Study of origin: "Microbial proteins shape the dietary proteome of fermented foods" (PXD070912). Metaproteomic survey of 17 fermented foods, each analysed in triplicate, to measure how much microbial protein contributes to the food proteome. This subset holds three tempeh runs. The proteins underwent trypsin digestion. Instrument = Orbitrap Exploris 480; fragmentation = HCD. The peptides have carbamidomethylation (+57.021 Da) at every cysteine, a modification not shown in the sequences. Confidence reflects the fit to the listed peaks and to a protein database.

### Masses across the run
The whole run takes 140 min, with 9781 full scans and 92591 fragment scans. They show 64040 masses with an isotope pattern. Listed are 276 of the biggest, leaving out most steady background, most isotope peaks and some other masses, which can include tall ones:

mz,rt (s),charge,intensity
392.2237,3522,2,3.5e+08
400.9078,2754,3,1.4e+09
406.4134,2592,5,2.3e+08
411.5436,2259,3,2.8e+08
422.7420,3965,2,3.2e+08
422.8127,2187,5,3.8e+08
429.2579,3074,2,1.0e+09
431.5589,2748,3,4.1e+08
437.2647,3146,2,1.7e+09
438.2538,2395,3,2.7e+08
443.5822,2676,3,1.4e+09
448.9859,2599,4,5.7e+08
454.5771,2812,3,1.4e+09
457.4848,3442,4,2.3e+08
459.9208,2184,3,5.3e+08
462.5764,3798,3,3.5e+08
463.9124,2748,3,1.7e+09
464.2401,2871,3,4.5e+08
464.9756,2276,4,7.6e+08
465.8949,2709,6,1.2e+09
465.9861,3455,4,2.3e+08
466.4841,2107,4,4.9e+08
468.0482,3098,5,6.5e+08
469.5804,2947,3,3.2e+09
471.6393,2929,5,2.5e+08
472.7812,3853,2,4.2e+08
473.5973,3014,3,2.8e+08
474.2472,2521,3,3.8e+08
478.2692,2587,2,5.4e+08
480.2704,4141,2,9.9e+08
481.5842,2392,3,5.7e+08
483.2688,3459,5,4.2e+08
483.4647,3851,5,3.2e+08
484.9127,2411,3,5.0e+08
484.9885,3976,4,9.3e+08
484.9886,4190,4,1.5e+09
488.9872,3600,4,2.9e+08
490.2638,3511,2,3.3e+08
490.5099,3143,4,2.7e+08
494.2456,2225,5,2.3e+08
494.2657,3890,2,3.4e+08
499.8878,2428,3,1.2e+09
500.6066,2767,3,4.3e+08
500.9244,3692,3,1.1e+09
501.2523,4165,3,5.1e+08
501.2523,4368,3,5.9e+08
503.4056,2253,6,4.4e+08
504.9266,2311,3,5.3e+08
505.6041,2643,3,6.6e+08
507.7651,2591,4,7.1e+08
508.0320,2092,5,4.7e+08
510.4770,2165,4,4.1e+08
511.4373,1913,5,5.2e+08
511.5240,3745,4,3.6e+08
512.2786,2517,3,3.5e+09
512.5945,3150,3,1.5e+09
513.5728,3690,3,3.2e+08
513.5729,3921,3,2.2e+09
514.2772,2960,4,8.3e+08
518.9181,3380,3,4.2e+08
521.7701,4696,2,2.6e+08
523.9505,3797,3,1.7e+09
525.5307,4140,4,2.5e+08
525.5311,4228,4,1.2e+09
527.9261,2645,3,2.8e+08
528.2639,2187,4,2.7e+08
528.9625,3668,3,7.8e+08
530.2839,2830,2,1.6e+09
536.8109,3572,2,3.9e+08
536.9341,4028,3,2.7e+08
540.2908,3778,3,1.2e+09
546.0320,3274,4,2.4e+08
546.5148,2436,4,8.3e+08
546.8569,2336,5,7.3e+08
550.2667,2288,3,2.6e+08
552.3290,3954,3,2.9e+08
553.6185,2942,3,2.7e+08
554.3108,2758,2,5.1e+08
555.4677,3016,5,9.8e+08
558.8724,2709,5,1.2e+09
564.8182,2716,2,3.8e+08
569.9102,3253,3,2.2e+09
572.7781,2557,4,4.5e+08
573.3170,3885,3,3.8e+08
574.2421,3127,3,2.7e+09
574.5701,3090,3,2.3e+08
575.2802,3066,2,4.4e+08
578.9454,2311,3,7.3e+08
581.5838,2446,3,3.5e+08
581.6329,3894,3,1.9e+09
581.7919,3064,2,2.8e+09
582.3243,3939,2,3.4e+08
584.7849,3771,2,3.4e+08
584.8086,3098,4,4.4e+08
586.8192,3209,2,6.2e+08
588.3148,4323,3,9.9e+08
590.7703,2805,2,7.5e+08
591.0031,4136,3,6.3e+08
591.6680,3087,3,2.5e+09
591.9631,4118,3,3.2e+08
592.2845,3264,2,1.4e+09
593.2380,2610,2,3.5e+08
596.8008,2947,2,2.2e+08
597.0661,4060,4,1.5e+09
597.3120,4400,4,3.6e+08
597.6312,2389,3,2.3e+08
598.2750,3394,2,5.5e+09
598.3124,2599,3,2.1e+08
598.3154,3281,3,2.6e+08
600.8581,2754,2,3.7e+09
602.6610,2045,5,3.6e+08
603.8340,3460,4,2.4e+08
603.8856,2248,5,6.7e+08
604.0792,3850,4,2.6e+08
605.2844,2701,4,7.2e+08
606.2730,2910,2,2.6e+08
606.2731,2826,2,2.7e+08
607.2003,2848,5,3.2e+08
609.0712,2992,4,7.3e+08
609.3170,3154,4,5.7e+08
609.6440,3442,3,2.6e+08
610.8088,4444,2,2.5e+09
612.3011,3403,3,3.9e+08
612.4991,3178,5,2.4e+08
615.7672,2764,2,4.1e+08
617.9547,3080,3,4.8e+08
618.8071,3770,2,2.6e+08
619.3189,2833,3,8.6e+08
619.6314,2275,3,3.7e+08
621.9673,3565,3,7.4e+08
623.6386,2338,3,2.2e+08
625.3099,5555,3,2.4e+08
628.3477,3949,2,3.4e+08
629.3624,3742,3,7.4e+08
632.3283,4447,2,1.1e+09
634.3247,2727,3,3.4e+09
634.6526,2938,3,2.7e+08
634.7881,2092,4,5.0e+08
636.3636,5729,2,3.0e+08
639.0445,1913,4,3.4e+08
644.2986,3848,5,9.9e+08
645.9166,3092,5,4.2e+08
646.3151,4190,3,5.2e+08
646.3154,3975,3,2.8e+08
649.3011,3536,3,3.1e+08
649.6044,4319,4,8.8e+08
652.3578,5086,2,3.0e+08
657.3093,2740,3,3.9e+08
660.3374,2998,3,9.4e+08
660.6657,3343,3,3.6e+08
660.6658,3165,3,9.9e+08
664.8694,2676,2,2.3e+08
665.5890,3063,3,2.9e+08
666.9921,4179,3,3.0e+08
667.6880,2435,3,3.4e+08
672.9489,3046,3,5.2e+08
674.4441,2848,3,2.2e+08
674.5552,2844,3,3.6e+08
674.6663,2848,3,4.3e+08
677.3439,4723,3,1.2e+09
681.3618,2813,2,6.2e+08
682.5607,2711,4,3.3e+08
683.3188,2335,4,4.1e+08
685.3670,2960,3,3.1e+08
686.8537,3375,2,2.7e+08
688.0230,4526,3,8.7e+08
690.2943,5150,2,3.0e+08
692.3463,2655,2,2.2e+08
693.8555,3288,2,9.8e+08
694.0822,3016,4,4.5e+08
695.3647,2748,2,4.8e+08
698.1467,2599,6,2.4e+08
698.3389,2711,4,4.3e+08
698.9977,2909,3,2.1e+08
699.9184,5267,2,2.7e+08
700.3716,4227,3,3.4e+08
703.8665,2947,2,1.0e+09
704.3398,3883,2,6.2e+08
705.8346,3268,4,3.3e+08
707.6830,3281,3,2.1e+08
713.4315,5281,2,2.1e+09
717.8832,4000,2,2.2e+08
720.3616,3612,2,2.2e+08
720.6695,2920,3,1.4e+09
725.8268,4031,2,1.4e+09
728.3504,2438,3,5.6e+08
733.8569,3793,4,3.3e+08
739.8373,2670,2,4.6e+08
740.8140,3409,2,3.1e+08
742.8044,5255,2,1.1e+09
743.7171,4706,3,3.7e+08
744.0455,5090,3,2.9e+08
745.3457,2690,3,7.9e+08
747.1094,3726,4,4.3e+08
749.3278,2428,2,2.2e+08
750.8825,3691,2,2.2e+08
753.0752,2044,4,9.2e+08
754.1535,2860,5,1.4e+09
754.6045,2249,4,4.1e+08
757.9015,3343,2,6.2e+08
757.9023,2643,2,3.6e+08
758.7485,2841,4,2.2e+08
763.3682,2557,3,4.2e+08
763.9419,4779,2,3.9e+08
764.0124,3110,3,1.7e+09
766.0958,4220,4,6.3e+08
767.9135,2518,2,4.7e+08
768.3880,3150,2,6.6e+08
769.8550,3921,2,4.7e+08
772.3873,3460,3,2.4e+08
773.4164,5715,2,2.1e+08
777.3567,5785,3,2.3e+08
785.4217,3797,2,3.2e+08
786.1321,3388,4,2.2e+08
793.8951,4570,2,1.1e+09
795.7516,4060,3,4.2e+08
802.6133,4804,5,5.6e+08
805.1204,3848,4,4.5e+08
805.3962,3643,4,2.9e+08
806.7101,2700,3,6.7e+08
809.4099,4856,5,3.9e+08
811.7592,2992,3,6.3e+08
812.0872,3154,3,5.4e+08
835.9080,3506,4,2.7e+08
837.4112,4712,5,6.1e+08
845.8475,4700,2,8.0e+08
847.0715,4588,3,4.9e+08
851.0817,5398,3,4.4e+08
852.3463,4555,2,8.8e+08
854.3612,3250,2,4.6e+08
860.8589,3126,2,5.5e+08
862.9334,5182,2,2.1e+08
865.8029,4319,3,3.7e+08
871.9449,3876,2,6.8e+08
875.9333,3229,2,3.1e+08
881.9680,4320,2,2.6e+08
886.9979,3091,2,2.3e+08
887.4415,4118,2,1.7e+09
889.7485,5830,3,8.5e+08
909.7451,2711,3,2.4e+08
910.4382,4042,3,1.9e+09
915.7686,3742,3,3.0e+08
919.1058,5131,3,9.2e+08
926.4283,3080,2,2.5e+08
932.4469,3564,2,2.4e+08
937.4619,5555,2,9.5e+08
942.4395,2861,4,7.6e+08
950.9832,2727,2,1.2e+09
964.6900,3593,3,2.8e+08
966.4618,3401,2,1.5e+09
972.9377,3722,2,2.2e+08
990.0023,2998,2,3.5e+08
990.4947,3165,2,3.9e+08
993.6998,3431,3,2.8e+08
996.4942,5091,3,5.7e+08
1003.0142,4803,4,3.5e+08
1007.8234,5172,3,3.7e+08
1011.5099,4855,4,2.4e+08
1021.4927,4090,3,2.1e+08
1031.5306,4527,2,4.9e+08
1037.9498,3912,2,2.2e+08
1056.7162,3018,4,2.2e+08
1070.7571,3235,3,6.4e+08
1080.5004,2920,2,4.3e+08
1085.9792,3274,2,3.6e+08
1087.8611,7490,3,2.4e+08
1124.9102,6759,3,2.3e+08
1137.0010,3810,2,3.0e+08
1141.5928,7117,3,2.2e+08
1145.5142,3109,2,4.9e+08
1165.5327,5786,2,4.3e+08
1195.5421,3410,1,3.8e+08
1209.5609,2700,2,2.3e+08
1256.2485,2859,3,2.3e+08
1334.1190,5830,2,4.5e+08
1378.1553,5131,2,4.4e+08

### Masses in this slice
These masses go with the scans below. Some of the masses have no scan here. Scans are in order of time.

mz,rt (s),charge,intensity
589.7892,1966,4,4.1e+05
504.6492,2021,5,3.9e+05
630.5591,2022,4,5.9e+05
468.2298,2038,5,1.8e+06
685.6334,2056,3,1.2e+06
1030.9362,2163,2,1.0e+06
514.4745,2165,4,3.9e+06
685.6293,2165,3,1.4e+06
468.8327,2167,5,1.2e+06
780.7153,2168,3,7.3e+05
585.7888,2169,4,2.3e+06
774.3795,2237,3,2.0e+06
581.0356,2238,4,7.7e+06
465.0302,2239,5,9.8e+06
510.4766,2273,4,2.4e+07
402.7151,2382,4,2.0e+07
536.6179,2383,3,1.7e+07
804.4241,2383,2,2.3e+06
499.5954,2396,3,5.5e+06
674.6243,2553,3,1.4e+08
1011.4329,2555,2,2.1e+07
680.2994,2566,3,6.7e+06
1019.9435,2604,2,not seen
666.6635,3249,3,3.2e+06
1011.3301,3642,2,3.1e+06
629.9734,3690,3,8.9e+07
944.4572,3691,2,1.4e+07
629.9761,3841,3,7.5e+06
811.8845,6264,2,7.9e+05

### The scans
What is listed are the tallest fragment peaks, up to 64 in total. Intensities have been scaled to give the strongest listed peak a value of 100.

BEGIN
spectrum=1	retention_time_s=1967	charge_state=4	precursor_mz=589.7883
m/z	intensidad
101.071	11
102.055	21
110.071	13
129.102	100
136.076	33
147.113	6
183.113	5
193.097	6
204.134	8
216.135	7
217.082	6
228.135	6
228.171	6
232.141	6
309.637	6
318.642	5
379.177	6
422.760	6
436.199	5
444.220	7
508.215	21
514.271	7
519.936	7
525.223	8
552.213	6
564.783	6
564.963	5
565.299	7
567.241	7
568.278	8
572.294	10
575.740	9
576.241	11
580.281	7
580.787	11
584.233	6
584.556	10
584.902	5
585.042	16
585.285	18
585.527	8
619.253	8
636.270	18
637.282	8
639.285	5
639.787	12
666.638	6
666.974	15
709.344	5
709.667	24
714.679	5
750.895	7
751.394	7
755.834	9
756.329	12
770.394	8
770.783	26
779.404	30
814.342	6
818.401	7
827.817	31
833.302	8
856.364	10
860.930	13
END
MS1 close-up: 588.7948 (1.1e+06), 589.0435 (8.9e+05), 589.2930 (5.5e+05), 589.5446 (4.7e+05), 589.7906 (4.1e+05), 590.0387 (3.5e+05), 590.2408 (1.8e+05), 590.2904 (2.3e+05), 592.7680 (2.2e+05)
Best hit: SKGGQTRKEQLGTEGYQEM[Oxidation]GR (0.90)
Labelled peaks: 136.076: imm. Y, 779.404: b15^2+, 102.055: imm. E, 508.215: y4, 585.285: precursor-H2O^4+, 860.930: b16^2+, 101.071: imm. Q, 856.364: y7, 619.253: y5-NH3, 770.394: b15-H2O^2+, 585.527: precursor-NH3^4+, 751.394: b14^2+ 13C, 444.220: y4-CH4SO, 519.936: b15^3+, 216.135: b2, 750.895: b14^2+, 232.141: y2, 309.637: y5-H2O^2+, 379.177: y3, 318.642: y5^2+

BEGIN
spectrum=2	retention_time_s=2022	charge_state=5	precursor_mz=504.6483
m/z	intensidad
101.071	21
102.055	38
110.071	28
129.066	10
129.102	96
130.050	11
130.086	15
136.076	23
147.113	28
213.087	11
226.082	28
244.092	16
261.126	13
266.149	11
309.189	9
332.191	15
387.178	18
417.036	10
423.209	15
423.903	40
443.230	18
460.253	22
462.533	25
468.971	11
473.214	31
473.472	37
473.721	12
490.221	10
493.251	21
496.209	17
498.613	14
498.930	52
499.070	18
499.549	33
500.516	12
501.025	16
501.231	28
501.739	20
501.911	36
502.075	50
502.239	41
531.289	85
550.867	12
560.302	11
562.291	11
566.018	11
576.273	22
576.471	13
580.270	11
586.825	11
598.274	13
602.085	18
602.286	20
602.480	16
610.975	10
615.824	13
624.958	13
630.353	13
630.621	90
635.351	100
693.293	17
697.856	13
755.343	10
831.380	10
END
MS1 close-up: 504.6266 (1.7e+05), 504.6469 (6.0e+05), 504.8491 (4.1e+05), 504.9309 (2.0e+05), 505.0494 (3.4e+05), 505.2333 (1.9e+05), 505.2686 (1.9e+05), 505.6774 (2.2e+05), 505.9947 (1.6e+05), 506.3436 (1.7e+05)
Best hit: TKDHASDGAQKSKEYAGDVAQNAK (0.90)
Labelled peaks: 129.102: y1-H2O, 630.621: b18^3+, 531.289: y5, 102.055: imm. E, 110.071: imm. H, 147.113: y1, 136.076: imm. Y, 460.253: y4, 101.071: imm. Q, 443.230: y4-NH3, 244.092: int DGA, 332.191: y3, 130.086: y1-NH3, 630.353: y6, 266.149: y5^2+, 755.343: b7

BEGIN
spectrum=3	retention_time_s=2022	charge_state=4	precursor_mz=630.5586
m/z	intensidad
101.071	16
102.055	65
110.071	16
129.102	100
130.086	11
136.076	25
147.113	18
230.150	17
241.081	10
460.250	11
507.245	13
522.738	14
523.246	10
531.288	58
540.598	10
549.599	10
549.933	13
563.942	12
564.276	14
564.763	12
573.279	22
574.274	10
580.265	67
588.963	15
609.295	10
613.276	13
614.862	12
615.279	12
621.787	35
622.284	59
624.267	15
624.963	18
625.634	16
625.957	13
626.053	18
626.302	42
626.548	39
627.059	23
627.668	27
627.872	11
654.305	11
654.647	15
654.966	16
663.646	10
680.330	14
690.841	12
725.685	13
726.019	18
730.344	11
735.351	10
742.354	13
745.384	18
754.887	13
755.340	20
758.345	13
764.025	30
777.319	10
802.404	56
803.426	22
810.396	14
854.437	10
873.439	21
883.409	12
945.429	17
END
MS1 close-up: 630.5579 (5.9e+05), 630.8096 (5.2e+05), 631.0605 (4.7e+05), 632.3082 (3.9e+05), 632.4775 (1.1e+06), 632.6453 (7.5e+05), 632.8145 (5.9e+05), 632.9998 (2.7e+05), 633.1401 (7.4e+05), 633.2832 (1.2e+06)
The same neutral mass as scan 2, in a different charge state and at about the same time. Shared peaks include scan 2's b7, y1, y4 and y5.
Best hit: TKDHASDGAQKSKEYAGDVAQNAK (0.99)
Labelled peaks: 129.102: y1-H2O, 102.055: imm. E, 531.288: y5, 802.404: y8, 626.302: precursor-NH3^4+, 626.548: precursor-NH3^4+ 13C, 764.025: y22^3+, 136.076: imm. Y, 573.279: b16^3+, 873.439: y9, 755.340: b7, 147.113: y1, 726.019: y21^3+ 13C, 626.053: precursor-H2O^4+, 745.384: y7, 230.150: b2, 945.429: b18^2+, 101.071: imm. Q, 110.071: imm. H, 588.963: y17^3+, 810.396: y15-NH3^2+, 742.354: b14^2+, 754.887: y14^2+, 549.933: b15^3+ 13C, 725.685: y21^3+, 690.841: y13^2+, 460.250: y4, 130.086: y1-NH3, 549.599: b15^3+, 663.646: b19^3+, 854.437: y16^2+, 574.274: y11-H2O^2+

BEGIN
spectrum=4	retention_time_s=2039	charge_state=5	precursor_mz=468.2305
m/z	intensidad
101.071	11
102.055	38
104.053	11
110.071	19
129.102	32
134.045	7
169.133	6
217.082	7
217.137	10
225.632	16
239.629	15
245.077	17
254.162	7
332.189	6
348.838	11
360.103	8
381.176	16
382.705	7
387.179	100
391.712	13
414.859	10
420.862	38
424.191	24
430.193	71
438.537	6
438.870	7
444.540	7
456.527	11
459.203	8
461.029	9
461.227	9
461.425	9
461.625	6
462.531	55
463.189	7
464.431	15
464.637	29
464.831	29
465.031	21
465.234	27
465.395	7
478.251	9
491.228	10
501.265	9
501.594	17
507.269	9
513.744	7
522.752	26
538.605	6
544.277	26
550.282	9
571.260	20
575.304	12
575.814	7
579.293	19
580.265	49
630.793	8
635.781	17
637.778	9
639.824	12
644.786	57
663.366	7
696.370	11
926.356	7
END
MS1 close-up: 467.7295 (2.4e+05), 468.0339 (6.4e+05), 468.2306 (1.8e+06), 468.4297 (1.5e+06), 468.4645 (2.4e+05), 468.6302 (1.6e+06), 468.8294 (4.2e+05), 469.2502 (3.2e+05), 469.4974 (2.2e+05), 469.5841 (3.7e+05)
Best hit: IMDNQSEQLEGKEKKQM[Oxidation]ER (0.90)
Labelled peaks: 102.055: imm. E, 579.293: y14^3+, 575.304: y9^2+, 639.824: y10^2+, 104.053: imm. M, 696.370: y11^2+, 101.071: imm. Q, 217.137: a2, 550.282: y13^3+, 507.269: y12^3+

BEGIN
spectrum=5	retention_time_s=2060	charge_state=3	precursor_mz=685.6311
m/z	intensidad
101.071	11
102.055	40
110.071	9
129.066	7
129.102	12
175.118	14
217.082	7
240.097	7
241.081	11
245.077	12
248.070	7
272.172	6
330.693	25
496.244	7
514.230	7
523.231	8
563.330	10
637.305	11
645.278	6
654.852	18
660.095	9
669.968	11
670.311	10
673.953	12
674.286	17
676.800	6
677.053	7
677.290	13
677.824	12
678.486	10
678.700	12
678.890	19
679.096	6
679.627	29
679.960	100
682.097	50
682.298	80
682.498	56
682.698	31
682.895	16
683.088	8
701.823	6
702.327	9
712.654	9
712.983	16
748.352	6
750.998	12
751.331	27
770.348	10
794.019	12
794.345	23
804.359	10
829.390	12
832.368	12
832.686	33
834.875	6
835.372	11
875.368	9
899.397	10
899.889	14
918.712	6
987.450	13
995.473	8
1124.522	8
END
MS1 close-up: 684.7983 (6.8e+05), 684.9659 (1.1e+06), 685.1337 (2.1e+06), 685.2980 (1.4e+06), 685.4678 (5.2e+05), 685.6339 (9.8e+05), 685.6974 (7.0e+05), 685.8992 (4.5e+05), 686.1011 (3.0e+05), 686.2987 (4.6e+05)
Best hit: QEEEHEQREEQEW[Oxidation]PR (0.65) or another sequence or form (0.35)
Labelled peaks: 679.960: precursor-NH3^3+, 102.055: imm. E, 679.627: precursor-H2O^3+, 175.118: y1, 101.071: a1, 835.372: y12^2+ 13C, 637.305: y9^2+, 241.081: b2-NH3, 770.348: y11^2+, 899.397: y13^2+, 702.327: y10^2+ 13C, 110.071: imm. H, 240.097: b2-H2O, 701.823: y10^2+, 834.875: y12^2+, 272.172: y2

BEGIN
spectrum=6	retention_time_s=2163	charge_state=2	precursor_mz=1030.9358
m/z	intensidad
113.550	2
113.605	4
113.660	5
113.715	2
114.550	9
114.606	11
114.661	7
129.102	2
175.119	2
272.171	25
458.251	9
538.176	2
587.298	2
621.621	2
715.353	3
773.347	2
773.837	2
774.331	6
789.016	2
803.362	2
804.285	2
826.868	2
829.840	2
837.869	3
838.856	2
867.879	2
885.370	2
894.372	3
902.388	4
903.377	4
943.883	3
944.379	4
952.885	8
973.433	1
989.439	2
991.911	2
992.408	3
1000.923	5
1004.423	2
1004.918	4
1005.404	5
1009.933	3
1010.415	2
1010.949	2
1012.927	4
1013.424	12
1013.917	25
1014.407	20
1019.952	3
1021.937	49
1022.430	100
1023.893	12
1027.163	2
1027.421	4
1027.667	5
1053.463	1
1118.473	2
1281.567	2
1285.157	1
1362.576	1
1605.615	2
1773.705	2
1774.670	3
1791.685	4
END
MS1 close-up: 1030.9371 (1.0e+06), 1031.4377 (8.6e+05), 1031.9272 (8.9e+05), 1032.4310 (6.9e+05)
Best hit: QEEEHEQREEQEWPR plus a sodium ion in place of a proton (+21.982 Da), site not determined (0.75) or another sequence or form (0.25)
Labelled peaks: 1022.430: precursor-NH3^2+, 1021.937: precursor-H2O^2+, 272.171: y2, 458.251: y3, 944.379: b14^2+ 13C, 715.353: y5, 943.883: b14^2+, 175.119: y1, 826.868: y12^2+, 587.298: y4, 804.285: b6, 538.176: b4, 973.433: y7

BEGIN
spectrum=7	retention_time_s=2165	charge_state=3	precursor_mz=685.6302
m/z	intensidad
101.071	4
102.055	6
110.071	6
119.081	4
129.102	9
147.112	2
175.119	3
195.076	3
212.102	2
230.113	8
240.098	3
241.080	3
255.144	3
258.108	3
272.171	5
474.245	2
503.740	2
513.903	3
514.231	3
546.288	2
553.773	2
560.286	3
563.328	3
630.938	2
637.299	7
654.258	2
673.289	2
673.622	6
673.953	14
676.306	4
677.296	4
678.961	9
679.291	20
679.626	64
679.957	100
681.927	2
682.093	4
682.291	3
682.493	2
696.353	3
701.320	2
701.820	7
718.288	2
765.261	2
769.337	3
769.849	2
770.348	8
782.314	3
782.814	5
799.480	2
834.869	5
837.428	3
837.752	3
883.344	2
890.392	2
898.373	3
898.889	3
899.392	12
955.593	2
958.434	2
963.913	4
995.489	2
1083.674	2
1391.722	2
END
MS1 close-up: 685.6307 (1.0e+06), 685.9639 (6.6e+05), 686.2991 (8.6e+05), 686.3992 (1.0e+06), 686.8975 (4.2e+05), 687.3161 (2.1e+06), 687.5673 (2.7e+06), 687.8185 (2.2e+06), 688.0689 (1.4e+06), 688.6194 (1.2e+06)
Best hit: QEEEHEQREEQEW[Oxidation]PR (0.90)
Labelled peaks: 679.957: precursor-NH3^3+, 679.626: precursor-H2O^3+, 899.392: y13^2+, 770.348: y11^2+, 230.113: a2, 637.299: y9^2+, 701.820: y10^2+, 102.055: imm. E, 110.071: imm. H, 834.869: y12^2+, 782.814: b12-NH3^2+, 272.171: y2, 963.913: y14^2+, 101.071: a1, 241.080: b2-NH3, 255.144: y2-NH3, 175.119: y1, 240.098: b2-H2O, 782.314: b12-H2O^2+, 258.108: b2, 654.258: b10-NH3^2+, 474.245: y3, 765.261: b6-NH3, 718.288: b11-NH3^2+, 890.392: y13-H2O^2+

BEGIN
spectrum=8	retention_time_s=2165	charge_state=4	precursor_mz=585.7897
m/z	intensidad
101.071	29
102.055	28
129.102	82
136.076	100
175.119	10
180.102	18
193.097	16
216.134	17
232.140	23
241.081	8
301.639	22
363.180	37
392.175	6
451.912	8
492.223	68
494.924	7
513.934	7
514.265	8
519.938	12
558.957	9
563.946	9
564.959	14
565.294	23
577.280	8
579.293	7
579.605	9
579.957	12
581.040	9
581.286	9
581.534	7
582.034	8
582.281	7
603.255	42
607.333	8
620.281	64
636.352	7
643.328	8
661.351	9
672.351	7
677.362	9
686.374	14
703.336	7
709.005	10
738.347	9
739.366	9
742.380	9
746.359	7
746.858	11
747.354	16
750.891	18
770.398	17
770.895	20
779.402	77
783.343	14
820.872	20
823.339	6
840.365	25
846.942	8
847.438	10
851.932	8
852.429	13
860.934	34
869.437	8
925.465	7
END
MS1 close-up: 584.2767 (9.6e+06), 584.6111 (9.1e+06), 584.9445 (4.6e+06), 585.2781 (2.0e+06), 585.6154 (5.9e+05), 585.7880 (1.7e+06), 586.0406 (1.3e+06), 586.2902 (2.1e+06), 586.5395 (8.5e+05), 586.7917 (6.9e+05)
Compared with scan 1, the neutral mass is about 15.99 Da lighter. The peaks in common include that scan's b2, b14^2+, b15^2+, b15^3+, b16^2+ and y2. Shifted by that mass: that scan's y3 to 363.180, y4 to 492.223, y7 to 840.365.
Best hit: SKGGQTRKEQLGTEGYQEMGR (0.99)
Labelled peaks: 136.076: imm. Y, 779.402: b15^2+, 492.223: y4, 620.281: y5, 603.255: y5-NH3, 363.180: y3, 860.934: b16^2+, 101.071: imm. Q, 102.055: imm. E, 840.365: y7, 232.140: y2, 301.639: y5-H2O^2+, 770.895: b15-NH3^2+, 750.891: b14^2+, 216.134: b2, 770.398: b15-H2O^2+, 686.374: b13^2+, 783.343: y6, 852.429: b16-H2O^2+ 13C, 519.938: b15^3+, 175.119: y1, 709.005: y19^3+, 677.362: b13-H2O^2+, 581.286: precursor-H2O^4+, 742.380: b14-NH3^2+, 851.932: b16-H2O^2+, 607.333: b11^2+, 581.534: precursor-NH3^4+, 392.175: y6^2+, 823.339: y7-NH3

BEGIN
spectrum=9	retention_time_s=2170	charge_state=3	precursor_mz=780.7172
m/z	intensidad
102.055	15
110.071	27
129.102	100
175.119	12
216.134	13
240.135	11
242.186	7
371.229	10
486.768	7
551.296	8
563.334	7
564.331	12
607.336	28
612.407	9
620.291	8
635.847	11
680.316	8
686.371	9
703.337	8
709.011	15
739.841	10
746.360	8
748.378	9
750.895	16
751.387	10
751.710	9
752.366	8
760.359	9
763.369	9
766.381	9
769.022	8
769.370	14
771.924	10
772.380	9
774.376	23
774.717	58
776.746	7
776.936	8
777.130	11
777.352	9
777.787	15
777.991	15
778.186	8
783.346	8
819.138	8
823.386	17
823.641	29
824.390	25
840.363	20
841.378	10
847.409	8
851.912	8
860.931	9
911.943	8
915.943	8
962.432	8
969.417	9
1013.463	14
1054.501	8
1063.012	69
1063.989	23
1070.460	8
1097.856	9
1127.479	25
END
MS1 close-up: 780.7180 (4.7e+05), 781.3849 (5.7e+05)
The same neutral mass as scan 8, at another charge and at about the same time. Recurring here: scan 8's b13^2+, b14^2+, b16^2+, y1, y5, y6, y7 and y19^3+.
Best hit: SKGGQTRKEQLGTEGYQEMGR (0.90)
Labelled peaks: 1063.012: y19^2+, 774.717: precursor-H2O^3+, 607.336: b11^2+, 1127.479: y10, 840.363: y7, 750.895: b14^2+, 102.055: imm. E, 709.011: y19^3+, 216.134: b2, 175.119: y1, 635.847: b12^2+, 969.417: y8, 686.371: b13^2+, 860.931: b16^2+, 751.710: y20^3+, 1070.460: y9, 783.346: y6, 620.291: y5, 1054.501: y19-NH3^2+, 486.768: b9^2+

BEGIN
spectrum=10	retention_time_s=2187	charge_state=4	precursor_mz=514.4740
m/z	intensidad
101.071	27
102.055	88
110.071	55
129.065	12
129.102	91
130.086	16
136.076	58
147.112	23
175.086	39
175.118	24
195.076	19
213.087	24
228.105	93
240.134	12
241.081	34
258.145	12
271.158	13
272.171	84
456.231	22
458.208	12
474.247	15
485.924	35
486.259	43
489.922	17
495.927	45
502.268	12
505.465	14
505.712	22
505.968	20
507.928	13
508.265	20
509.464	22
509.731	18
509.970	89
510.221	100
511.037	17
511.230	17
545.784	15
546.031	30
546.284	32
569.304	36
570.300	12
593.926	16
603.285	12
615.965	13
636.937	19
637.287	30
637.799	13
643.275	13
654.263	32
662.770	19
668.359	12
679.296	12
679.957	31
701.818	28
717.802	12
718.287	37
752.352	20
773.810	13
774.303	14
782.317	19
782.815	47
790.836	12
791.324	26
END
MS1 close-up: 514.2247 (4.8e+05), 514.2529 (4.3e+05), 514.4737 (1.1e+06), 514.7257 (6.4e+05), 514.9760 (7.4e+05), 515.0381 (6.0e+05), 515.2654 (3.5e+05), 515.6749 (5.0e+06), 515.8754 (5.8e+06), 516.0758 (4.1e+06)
The same neutral mass as scan 7, in a different charge state and at about the same time. Shared peaks include scan 7's y1, y2, y3, y9^2+ and y10^2+.
Best hit: QEEEHEQREEQEW[Oxidation]PR (0.75) or another sequence or form (0.25)
Labelled peaks: 510.221: precursor-NH3^4+, 509.970: precursor-H2O^4+, 102.055: imm. E, 272.171: y2, 110.071: imm. H, 782.815: b12-NH3^2+, 718.287: b11-NH3^2+, 241.081: b2-NH3, 654.263: b10-NH3^2+, 637.287: y9^2+, 701.818: y10^2+, 101.071: a1, 791.324: b12^2+, 175.118: y1, 456.231: y3-H2O, 782.317: b12-H2O^2+, 662.770: b10^2+, 474.247: y3, 603.285: y4, 717.802: b11-H2O^2+

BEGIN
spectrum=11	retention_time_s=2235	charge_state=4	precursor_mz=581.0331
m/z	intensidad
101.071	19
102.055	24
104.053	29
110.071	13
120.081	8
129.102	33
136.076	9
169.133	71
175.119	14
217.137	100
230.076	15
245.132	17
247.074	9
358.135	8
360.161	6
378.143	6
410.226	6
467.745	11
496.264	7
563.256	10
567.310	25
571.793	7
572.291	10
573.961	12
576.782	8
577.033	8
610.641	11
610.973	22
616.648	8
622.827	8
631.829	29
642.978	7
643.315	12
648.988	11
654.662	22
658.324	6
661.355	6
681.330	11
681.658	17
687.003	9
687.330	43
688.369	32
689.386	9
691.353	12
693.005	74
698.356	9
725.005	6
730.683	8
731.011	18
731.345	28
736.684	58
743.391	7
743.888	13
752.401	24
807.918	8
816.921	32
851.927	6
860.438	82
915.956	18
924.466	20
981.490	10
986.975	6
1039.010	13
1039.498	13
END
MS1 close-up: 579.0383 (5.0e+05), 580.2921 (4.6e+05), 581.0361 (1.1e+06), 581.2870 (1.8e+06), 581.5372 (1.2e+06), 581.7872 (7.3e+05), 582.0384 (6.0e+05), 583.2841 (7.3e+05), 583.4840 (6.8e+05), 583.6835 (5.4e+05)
Compared with scan 4, this peptide measures about 16.01 Da lighter. Shifted by that mass, divided by the ion's charge: that scan's y9^2+ to 567.310, y10^2+ to 631.829, y11^2+ to 688.369, y14^3+ to 573.961.
Best hit: IMDNQSEQLEGKEKKQMER (0.99)
Labelled peaks: 217.137: a2, 860.438: y14^2+, 693.005: y17^3+, 736.684: y18^3+, 688.369: y11^2+, 816.921: y13^2+, 104.053: imm. M, 631.829: y10^2+, 567.310: y9^2+, 752.401: y12^2+, 102.055: imm. E, 654.662: y16^3+, 924.466: y15^2+, 101.071: imm. Q, 915.956: y15-NH3^2+, 245.132: b2, 230.076: int DN, 175.119: y1, 743.888: y12-NH3^2+, 1039.010: y17^2+, 573.961: y14^3+, 691.353: y5, 563.256: y4, 981.490: y16^2+, 247.074: int MD, 576.782: precursor-NH3^4+, 616.648: y15^3+, 622.827: y10-H2O^2+, 577.033: precursor-NH3^4+ 13C, 358.135: int DNQ, 807.918: y13-H2O^2+, 743.391: y12-H2O^2+, 410.226: y6^2+, 851.927: y14-NH3^2+, 360.161: b3

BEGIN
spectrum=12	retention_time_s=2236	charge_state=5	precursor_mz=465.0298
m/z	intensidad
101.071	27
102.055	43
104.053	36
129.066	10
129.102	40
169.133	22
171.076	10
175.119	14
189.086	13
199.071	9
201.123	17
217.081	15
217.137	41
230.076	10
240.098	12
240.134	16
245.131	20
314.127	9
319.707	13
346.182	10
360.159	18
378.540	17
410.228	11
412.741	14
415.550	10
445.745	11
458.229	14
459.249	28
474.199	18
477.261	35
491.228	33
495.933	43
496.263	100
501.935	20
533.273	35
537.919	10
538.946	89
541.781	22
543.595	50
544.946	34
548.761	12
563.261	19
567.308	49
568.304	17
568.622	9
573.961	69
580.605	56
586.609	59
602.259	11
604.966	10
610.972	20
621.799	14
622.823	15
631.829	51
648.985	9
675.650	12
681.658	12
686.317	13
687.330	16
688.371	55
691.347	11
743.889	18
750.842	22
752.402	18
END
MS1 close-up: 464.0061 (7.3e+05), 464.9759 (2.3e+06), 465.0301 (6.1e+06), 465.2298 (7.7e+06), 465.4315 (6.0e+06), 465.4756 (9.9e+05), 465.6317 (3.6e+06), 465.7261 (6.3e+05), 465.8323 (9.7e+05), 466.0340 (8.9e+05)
The same neutral mass as scan 11, at another charge and at about the same time. Recurring here: scan 11's y1, y4, y6^2+, y9^2+, y10^2+, y11^2+, y12^2+ and y14^3+.
Best hit: IMDNQSEQLEGKEKKQMER (0.99)
Labelled peaks: 573.961: y14^3+, 688.371: y11^2+, 631.829: y10^2+, 567.308: y9^2+, 102.055: imm. E, 217.137: a2, 104.053: imm. M, 544.946: y13^3+, 459.249: y11^3+, 101.071: imm. Q, 501.935: y12^3+, 245.131: b2, 563.261: y4, 752.402: y12^2+, 743.889: y12-NH3^2+, 474.199: b4, 360.159: b3, 378.540: y9^3+, 622.823: y10-H2O^2+, 175.119: y1, 410.228: y6^2+, 602.259: b5, 346.182: y5^2+

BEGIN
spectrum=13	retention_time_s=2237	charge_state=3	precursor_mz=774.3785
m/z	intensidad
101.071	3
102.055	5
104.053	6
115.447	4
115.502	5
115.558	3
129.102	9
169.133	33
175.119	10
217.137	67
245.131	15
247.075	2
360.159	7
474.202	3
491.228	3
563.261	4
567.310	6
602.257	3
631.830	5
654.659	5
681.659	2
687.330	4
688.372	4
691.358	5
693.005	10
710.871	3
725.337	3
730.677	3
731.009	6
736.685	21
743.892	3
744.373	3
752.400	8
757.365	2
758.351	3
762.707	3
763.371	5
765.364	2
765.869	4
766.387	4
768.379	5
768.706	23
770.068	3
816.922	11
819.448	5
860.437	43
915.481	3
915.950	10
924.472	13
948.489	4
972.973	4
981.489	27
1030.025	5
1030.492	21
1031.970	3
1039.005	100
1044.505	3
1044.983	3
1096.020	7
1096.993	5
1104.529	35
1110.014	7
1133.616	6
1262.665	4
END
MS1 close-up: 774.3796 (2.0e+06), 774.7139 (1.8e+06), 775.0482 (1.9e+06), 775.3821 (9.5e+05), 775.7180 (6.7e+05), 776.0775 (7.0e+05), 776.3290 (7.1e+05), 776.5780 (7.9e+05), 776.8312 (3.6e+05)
Same neutral mass as scan 12, in a different charge state and at about the same time. Recurring here: scan 12's b4, b5, y1, y4, y9^2+, y10^2+, y11^2+ and y12^2+.
Best hit: IMDNQSEQLEGKEKKQMER (0.99)
Labelled peaks: 1039.005: y17^2+, 217.137: a2, 860.437: y14^2+, 1104.529: y18^2+, 981.489: y16^2+, 768.706: precursor-NH3^3+, 1030.492: y17-NH3^2+, 736.685: y18^3+, 245.131: b2, 924.472: y15^2+, 816.922: y13^2+, 175.119: y1, 915.950: y15-NH3^2+, 693.005: y17^3+, 752.400: y12^2+, 1096.020: y18-NH3^2+, 360.159: b3, 567.310: y9^2+, 104.053: imm. M, 1133.616: y9, 102.055: imm. E, 631.830: y10^2+, 691.358: y5, 768.379: precursor-H2O^3+, 819.448: y6, 654.659: y16^3+, 972.973: y16-NH3^2+, 563.261: y4, 688.372: y11^2+, 687.330: b12^2+, 948.489: y7, 1262.665: y10, 602.257: b5, 474.202: b4, 743.892: y12-NH3^2+, 101.071: imm. Q, 247.075: int MD

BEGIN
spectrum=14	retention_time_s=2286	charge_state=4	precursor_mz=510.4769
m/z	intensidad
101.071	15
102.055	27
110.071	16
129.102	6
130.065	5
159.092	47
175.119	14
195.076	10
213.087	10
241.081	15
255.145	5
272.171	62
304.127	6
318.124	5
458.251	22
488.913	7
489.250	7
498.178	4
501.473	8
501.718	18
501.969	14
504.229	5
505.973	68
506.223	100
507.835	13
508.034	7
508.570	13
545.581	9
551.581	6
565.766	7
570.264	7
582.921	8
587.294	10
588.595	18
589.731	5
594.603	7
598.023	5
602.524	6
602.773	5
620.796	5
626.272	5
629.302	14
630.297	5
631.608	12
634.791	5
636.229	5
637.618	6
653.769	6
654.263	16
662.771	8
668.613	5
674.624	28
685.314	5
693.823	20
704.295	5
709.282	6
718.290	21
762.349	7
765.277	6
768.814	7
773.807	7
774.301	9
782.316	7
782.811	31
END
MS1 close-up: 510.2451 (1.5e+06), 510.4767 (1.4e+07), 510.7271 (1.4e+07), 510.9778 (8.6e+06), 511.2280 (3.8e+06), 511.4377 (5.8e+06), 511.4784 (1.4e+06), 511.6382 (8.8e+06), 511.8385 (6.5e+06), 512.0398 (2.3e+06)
Relative to scan 7, the neutral mass is about 15.99 Da lighter. The peaks in common include that scan's y1 and y2. Shifted by that mass, divided by the ion's charge: that scan's y3 to 458.251, y9^2+ to 629.302, y10^2+ to 693.823, y11^2+ to 762.349.
Best hit: QEEEHEQREEQEWPR (0.99)
Labelled peaks: 506.223: precursor-NH3^4+, 505.973: precursor-H2O^4+, 272.171: y2, 159.092: imm. W, 782.811: b12-NH3^2+, 102.055: imm. E, 458.251: y3, 718.290: b11-NH3^2+, 693.823: y10^2+, 110.071: imm. H, 654.263: b10-NH3^2+, 101.071: a1, 241.081: b2-NH3, 175.119: y1, 629.302: y9^2+, 508.570: y11^3+, 587.294: y4, 662.771: b10^2+, 570.264: y4-NH3, 782.316: b12-H2O^2+, 594.603: y13^3+, 762.349: y11^2+, 765.277: b6-NH3, 653.769: b10-H2O^2+, 637.618: y14^3+, 551.581: y12^3+, 255.145: y2-NH3, 685.314: y10-NH3^2+, 620.796: y9-NH3^2+, 318.124: b5-H2O^2+, 636.229: b5-NH3, 498.178: b4-H2O

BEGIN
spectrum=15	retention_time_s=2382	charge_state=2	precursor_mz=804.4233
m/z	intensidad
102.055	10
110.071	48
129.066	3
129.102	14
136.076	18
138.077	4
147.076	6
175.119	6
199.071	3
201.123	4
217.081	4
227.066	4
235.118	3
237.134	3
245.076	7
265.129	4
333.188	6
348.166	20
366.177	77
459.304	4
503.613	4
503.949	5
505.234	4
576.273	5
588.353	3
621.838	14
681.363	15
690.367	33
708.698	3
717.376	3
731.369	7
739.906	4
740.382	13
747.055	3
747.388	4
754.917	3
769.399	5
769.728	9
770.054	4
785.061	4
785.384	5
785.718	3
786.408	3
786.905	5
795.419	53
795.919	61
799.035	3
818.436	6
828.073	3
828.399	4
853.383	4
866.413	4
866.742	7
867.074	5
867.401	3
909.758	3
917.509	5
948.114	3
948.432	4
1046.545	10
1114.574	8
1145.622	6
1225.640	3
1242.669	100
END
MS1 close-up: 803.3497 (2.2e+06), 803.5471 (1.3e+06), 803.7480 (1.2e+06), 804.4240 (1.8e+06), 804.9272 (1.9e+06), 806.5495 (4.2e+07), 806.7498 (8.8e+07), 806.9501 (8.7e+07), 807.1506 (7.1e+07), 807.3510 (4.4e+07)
Best hit: EVHPVEVTEEGVRK (0.99)
Labelled peaks: 1242.669: y11, 366.177: b3, 795.919: precursor-H2O^2+ 13C, 795.419: precursor-H2O^2+, 110.071: imm. H, 690.367: y12^2+, 348.166: b3-H2O, 681.363: y12-H2O^2+, 129.102: y1-H2O, 621.838: y11^2+, 102.055: a1, 1046.545: y9, 731.369: b13^2+, 818.436: y7, 1145.622: y10, 917.509: y8, 739.906: y13^2+, 459.304: y4, 201.123: a2, 235.118: int HP, 1225.640: y11-NH3, 237.134: int VH

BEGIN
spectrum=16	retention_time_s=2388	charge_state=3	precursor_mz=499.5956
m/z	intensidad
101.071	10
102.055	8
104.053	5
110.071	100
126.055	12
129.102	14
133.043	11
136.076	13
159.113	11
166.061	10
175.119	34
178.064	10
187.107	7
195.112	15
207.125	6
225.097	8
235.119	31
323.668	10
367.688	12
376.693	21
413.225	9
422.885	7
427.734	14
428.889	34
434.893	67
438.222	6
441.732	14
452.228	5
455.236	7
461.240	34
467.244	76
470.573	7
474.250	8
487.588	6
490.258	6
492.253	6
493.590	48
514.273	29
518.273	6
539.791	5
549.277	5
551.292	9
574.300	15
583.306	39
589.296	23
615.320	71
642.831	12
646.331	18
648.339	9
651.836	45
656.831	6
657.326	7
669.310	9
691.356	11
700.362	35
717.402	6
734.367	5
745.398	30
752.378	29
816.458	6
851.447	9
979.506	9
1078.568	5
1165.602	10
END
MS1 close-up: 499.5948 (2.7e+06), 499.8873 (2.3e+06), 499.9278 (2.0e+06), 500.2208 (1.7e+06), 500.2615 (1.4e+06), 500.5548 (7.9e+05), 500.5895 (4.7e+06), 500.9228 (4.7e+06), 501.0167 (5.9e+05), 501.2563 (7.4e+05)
Best hit: PPHSVQVHTTTHR (0.99)
Labelled peaks: 110.071: imm. H, 467.244: y12^3+, 615.320: y5, 434.893: y11^3+, 493.590: precursor-H2O^3+, 651.836: y11^2+, 583.306: y10^2+, 700.362: y12^2+, 175.119: y1, 235.119: int PH, 745.398: b7, 514.273: y4, 752.378: y6, 376.693: y6^2+, 646.331: b6, 195.112: b2, 574.300: y10-H2O^2+, 441.732: b8^2+, 367.688: y6-H2O^2+, 642.831: y11-H2O^2+, 159.113: int SV-CO, 691.356: y12-H2O^2+, 323.668: b6^2+, 101.071: imm. Q, 1165.602: y10, 851.447: y7, 413.225: y3, 979.506: y8, 225.097: int HS, 187.107: int SV, 207.125: int PH-CO, 717.402: a7, 490.258: y8^2+, 492.253: b9^2+, 518.273: b5, 539.791: y9^2+, 1078.568: y9, 452.228: int HSVQ, 549.277: int PHSVQ, 734.367: y6-H2O

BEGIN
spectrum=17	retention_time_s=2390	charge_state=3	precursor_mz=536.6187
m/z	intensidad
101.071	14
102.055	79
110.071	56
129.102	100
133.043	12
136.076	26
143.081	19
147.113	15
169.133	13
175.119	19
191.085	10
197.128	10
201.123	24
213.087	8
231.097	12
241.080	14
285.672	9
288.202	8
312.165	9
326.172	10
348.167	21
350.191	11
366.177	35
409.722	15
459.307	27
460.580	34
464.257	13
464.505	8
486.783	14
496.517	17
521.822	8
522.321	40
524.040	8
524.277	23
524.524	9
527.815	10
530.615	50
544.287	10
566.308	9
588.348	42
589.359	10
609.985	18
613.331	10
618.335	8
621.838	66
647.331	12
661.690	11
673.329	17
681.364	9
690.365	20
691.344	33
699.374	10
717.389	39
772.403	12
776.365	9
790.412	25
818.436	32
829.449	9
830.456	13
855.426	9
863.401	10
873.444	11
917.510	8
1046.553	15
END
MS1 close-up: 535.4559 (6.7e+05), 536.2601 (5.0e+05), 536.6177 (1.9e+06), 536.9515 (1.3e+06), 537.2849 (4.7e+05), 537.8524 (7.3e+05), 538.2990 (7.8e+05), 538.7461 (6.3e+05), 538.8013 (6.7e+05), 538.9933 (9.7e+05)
The same neutral mass as scan 15, in a different charge state and at about the same time. The peaks in common include scan 15's b3, y4, y7, y8, y9, y11^2+ and y12^2+.
Best hit: EVHPVEVTEEGVRK (0.99)
Labelled peaks: 129.102: y1-H2O, 102.055: a1, 621.838: y11^2+, 110.071: imm. H, 530.615: precursor-H2O^3+, 588.348: y5, 717.389: y6, 366.177: b3, 460.580: y12^3+, 691.344: b6, 818.436: y7, 459.307: y4, 790.412: b7, 201.123: a2, 348.167: b3-H2O, 690.365: y12^2+, 673.329: b6-H2O, 147.113: y1, 409.722: y7^2+, 1046.553: y9, 169.133: int PV-CO, 772.403: b7-H2O, 231.097: int TE, 873.444: b8-H2O, 350.191: y6-H2O^2+, 326.172: int PVE, 699.374: y6-H2O, 613.331: y11-NH3^2+, 197.128: int PV, 544.287: b5-H2O, 681.364: y12-H2O^2+, 285.672: y5-H2O^2+, 213.087: int TE-H2O, 917.510: y8

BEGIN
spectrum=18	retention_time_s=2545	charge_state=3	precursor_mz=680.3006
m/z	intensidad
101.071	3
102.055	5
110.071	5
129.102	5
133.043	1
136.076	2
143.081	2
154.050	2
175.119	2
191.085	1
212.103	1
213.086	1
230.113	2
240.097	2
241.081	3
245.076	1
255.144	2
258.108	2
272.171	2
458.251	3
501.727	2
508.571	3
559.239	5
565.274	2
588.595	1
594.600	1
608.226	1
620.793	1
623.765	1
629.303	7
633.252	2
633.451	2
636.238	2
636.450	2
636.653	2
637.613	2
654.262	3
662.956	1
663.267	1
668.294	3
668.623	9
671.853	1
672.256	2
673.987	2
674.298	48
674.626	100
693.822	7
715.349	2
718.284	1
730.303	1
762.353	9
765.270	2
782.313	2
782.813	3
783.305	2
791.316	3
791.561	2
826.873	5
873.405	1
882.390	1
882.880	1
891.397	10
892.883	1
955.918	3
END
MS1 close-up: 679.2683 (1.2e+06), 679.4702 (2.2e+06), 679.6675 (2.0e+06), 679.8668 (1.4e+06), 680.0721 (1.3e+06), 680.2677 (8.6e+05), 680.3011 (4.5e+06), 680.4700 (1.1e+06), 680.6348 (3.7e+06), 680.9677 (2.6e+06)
Same neutral mass as scan 14, at another charge, but 4 min later. Recurring here: that scan's y1, y2, y3, y9^2+, y10^2+, y11^2+, y13^3+ and y14^3+.
Best hit: QEEEHEQREEQEWPR (0.99)
Labelled peaks: 674.626: precursor-NH3^3+, 674.298: precursor-H2O^3+, 891.397: y13^2+, 762.353: y11^2+, 629.303: y9^2+, 693.822: y10^2+, 102.055: imm. E, 110.071: imm. H, 826.873: y12^2+, 955.918: y14^2+, 101.071: a1, 241.081: b2-NH3, 791.316: b12^2+, 782.813: b12-NH3^2+, 458.251: y3, 654.262: b10-NH3^2+, 175.119: y1, 230.113: a2, 782.313: b12-H2O^2+, 637.613: y14^3+, 255.144: y2-NH3, 258.108: b2, 715.349: y5, 240.097: b2-H2O, 272.171: y2, 765.270: b6-NH3, 565.274: y8^2+, 594.600: y13^3+, 620.793: y9-NH3^2+, 882.880: y13-NH3^2+, 882.390: y13-H2O^2+, 718.284: b11-NH3^2+

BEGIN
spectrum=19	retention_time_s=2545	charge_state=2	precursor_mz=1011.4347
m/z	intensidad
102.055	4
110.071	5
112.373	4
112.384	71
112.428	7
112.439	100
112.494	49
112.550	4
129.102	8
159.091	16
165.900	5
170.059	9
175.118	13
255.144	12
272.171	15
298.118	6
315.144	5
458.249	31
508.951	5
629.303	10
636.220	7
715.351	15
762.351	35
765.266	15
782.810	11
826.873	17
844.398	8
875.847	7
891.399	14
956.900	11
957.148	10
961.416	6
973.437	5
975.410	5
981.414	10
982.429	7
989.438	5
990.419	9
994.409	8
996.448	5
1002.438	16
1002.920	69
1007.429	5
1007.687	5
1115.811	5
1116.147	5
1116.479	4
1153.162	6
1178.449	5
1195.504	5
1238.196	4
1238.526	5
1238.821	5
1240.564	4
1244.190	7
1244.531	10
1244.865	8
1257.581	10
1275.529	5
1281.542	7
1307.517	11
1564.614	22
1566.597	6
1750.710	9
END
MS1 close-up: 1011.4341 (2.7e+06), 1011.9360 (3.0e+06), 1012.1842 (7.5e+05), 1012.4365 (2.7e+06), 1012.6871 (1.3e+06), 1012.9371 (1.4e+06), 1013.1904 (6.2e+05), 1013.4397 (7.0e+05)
Compared with scan 14, this peptide measures about 17.02 Da lighter. Shared peaks include scan 14's y1, y2, y3, y9^2+ and y11^2+.
Best hit: [Gln->pyro-Glu]-QEEEHEQREEQEWPR (0.99)
Labelled peaks: 1002.920: precursor-NH3^2+, 762.351: y11^2+, 458.249: y3, 1564.614: b12, 826.873: y12^2+, 1002.438: precursor-H2O^2+, 159.091: imm. W, 272.171: y2, 765.266: b6, 715.351: y5, 891.399: y13^2+, 175.118: y1, 255.144: y2-NH3, 782.810: b12^2+, 1307.517: b10, 1257.581: y9, 629.303: y9^2+, 1750.710: b13, 844.398: y6, 636.220: b5, 875.847: b13^2+, 973.437: y7, 110.071: imm. H, 102.055: imm. E, 1240.564: y9-NH3

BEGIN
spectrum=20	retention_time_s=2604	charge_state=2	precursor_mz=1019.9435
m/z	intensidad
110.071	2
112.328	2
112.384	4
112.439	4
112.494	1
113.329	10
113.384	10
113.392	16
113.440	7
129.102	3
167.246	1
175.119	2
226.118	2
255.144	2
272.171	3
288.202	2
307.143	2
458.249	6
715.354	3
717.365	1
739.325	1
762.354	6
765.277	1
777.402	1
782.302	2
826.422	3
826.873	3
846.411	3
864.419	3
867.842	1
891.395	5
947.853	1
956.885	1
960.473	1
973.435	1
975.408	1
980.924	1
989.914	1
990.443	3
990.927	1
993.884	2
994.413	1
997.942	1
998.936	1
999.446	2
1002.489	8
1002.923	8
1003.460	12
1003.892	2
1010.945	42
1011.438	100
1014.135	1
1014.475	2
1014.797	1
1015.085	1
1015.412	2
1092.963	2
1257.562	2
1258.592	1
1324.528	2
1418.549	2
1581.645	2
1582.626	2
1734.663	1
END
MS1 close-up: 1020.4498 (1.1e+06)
Same neutral mass as scan 14, in a different charge state, but 5 min later. Recurring here: that scan's y1, y2, y3 and y11^2+.
Best hit: QEEEHEQREEQEWPR (0.99)
Labelled peaks: 1011.438: precursor-NH3^2+, 1010.945: precursor-H2O^2+, 458.249: y3, 762.354: y11^2+, 891.395: y13^2+, 715.354: y5, 826.873: y12^2+, 272.171: y2, 1581.645: b12, 175.119: y1, 255.144: y2-NH3, 110.071: imm. H, 1324.528: b10, 782.302: b6, 973.435: y7, 765.277: b6-NH3

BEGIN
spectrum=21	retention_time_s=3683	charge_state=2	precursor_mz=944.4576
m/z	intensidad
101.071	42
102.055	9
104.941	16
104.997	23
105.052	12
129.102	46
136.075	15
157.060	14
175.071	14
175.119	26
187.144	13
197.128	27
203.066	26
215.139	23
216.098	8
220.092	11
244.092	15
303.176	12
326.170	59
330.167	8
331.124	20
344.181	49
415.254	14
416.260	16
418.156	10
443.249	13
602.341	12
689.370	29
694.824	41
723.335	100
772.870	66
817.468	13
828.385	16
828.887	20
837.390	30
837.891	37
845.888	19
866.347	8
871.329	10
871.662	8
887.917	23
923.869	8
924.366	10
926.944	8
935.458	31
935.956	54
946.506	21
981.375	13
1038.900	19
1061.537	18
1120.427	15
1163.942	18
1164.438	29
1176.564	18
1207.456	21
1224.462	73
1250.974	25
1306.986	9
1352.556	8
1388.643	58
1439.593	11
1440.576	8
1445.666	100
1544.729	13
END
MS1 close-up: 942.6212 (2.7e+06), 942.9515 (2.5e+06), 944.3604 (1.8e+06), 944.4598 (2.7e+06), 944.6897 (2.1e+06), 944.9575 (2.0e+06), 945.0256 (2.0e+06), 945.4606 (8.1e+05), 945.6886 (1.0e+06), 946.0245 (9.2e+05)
Best hit: LTEVGPDDDEKSWLQR (0.99)
Labelled peaks: 1445.666: y12, 723.335: y12^2+, 772.870: y13^2+, 326.170: b3-H2O, 1388.643: y11, 935.956: precursor-H2O^2+ 13C, 344.181: b3, 101.071: imm. Q, 694.824: y11^2+, 837.891: y14^2+ 13C, 935.458: precursor-H2O^2+, 837.390: y14^2+, 689.370: y5, 197.128: b2-H2O, 175.119: y1, 887.917: y15^2+, 215.139: b2, 946.506: y7, 828.887: y14-H2O^2+ 13C, 1061.537: y8, 1176.564: y9, 828.385: y14-H2O^2+, 416.260: y3, 415.254: a4, 443.249: b4, 817.468: y6, 1544.729: y13, 187.144: a2, 602.341: y4, 303.176: y2, 102.055: imm. E, 330.167: int TEV

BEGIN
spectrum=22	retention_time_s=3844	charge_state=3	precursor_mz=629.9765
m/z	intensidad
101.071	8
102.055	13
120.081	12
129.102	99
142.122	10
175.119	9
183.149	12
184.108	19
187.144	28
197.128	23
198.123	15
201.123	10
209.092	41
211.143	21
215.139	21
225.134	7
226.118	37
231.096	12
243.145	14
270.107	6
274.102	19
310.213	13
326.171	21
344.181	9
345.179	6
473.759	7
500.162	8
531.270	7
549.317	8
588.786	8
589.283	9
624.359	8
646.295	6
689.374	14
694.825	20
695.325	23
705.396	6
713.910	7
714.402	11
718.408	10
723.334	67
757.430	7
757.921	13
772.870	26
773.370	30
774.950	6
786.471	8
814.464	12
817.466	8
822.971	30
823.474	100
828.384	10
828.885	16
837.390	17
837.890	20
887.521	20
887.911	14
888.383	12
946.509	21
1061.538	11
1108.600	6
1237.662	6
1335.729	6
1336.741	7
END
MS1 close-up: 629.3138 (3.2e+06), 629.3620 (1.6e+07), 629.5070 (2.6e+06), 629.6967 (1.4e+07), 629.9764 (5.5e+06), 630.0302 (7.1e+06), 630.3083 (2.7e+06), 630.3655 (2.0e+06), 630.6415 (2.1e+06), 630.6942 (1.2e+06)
Same neutral mass as scan 21, at another charge, but 3 min later. The peaks in common include scan 21's y6, y7, y8, y11^2+, y12^2+, y13^2+, y14^2+ and y15^2+.
Best hit: LTEVGPDDDEKSWLQR (0.99)
Labelled peaks: 723.334: y12^2+, 773.370: y13^2+ 13C, 187.144: a2, 772.870: y13^2+, 197.128: b2-H2O, 695.325: y11^2+ 13C, 326.171: b3-H2O, 215.139: b2, 946.509: y7, 837.890: y14^2+ 13C, 694.825: y11^2+, 837.390: y14^2+, 828.885: y14-NH3^2+, 689.374: y5, 887.911: y15^2+, 102.055: imm. E, 1061.538: y8, 828.384: y14-H2O^2+, 175.119: y1, 589.283: y9^2+ 13C, 344.181: b3, 588.786: y9^2+, 101.071: imm. Q, 817.466: y6, 531.270: y8^2+, 473.759: y7^2+, 270.107: int GPD, 646.295: y10^2+, 345.179: int EKS

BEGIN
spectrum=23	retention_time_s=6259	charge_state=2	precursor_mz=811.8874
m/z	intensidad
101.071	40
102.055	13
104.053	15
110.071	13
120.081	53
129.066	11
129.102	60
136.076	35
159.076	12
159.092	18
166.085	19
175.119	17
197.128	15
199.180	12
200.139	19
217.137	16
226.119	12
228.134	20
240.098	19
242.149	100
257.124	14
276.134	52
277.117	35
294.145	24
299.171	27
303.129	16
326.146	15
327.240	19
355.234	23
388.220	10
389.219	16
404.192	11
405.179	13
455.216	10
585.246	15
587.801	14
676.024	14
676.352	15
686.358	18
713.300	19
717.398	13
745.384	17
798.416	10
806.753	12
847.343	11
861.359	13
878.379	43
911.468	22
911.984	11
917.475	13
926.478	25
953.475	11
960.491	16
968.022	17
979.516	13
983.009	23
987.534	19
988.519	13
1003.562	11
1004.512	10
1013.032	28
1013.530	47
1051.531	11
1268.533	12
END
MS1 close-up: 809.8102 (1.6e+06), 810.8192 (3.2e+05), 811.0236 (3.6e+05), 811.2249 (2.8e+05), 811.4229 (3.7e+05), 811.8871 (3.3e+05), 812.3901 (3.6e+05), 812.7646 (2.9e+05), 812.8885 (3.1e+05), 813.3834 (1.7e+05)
Best hit: GALIFGDAPNNMQQF (0.90)
Labelled peaks: 242.149: b3, 120.081: imm. F, 276.134: y2-H2O, 878.379: y7, 101.071: a2, 277.117: y2-NH3, 294.145: y2, 355.234: b4, 713.300: int PNNMQQ, 166.085: y1, 327.240: a4, 745.384: b8, 104.053: imm. M, 585.246: int PNNMQ, 326.146: int PNN, 405.179: y3-NH3, 861.359: y7-NH3, 1268.533: y11, 129.066: b2, 404.192: y3-H2O

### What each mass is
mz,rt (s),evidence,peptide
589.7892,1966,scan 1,SKGGQTRKEQLGTEGYQEM[Oxidation]GR
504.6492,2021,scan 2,TKDHASDGAQKSKEYAGDVAQNAK
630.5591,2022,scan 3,TKDHASDGAQKSKEYAGDVAQNAK
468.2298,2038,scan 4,IMDNQSEQLEGKEKKQM[Oxidation]ER
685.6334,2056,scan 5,QEEEHEQREEQEW[Oxidation]PR (uncertain)
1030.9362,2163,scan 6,QEEEHEQREEQEWPR with a sodium ion in place of a proton (+21.982 Da) (unlocalised) (uncertain)
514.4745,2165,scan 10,QEEEHEQREEQEW[Oxidation]PR (uncertain)
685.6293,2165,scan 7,QEEEHEQREEQEW[Oxidation]PR
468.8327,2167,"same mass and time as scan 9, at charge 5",SKGGQTRKEQLGTEGYQEMGR
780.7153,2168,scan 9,SKGGQTRKEQLGTEGYQEMGR
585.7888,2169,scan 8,SKGGQTRKEQLGTEGYQEMGR
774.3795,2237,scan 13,IMDNQSEQLEGKEKKQMER
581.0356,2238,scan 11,IMDNQSEQLEGKEKKQMER
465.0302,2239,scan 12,IMDNQSEQLEGKEKKQMER
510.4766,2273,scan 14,QEEEHEQREEQEWPR
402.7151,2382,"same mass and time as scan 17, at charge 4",EVHPVEVTEEGVRK
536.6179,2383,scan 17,EVHPVEVTEEGVRK
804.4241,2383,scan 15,EVHPVEVTEEGVRK
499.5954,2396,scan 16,PPHSVQVHTTTHR
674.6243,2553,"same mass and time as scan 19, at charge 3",[Gln->pyro-Glu]-QEEEHEQREEQEWPR
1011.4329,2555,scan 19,[Gln->pyro-Glu]-QEEEHEQREEQEWPR
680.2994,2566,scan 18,QEEEHEQREEQEWPR
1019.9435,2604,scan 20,QEEEHEQREEQEWPR
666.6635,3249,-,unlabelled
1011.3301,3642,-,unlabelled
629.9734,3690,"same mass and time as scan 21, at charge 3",LTEVGPDDDEKSWLQR
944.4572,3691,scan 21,LTEVGPDDDEKSWLQR
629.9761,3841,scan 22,LTEVGPDDDEKSWLQR
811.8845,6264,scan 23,GALIFGDAPNNMQQF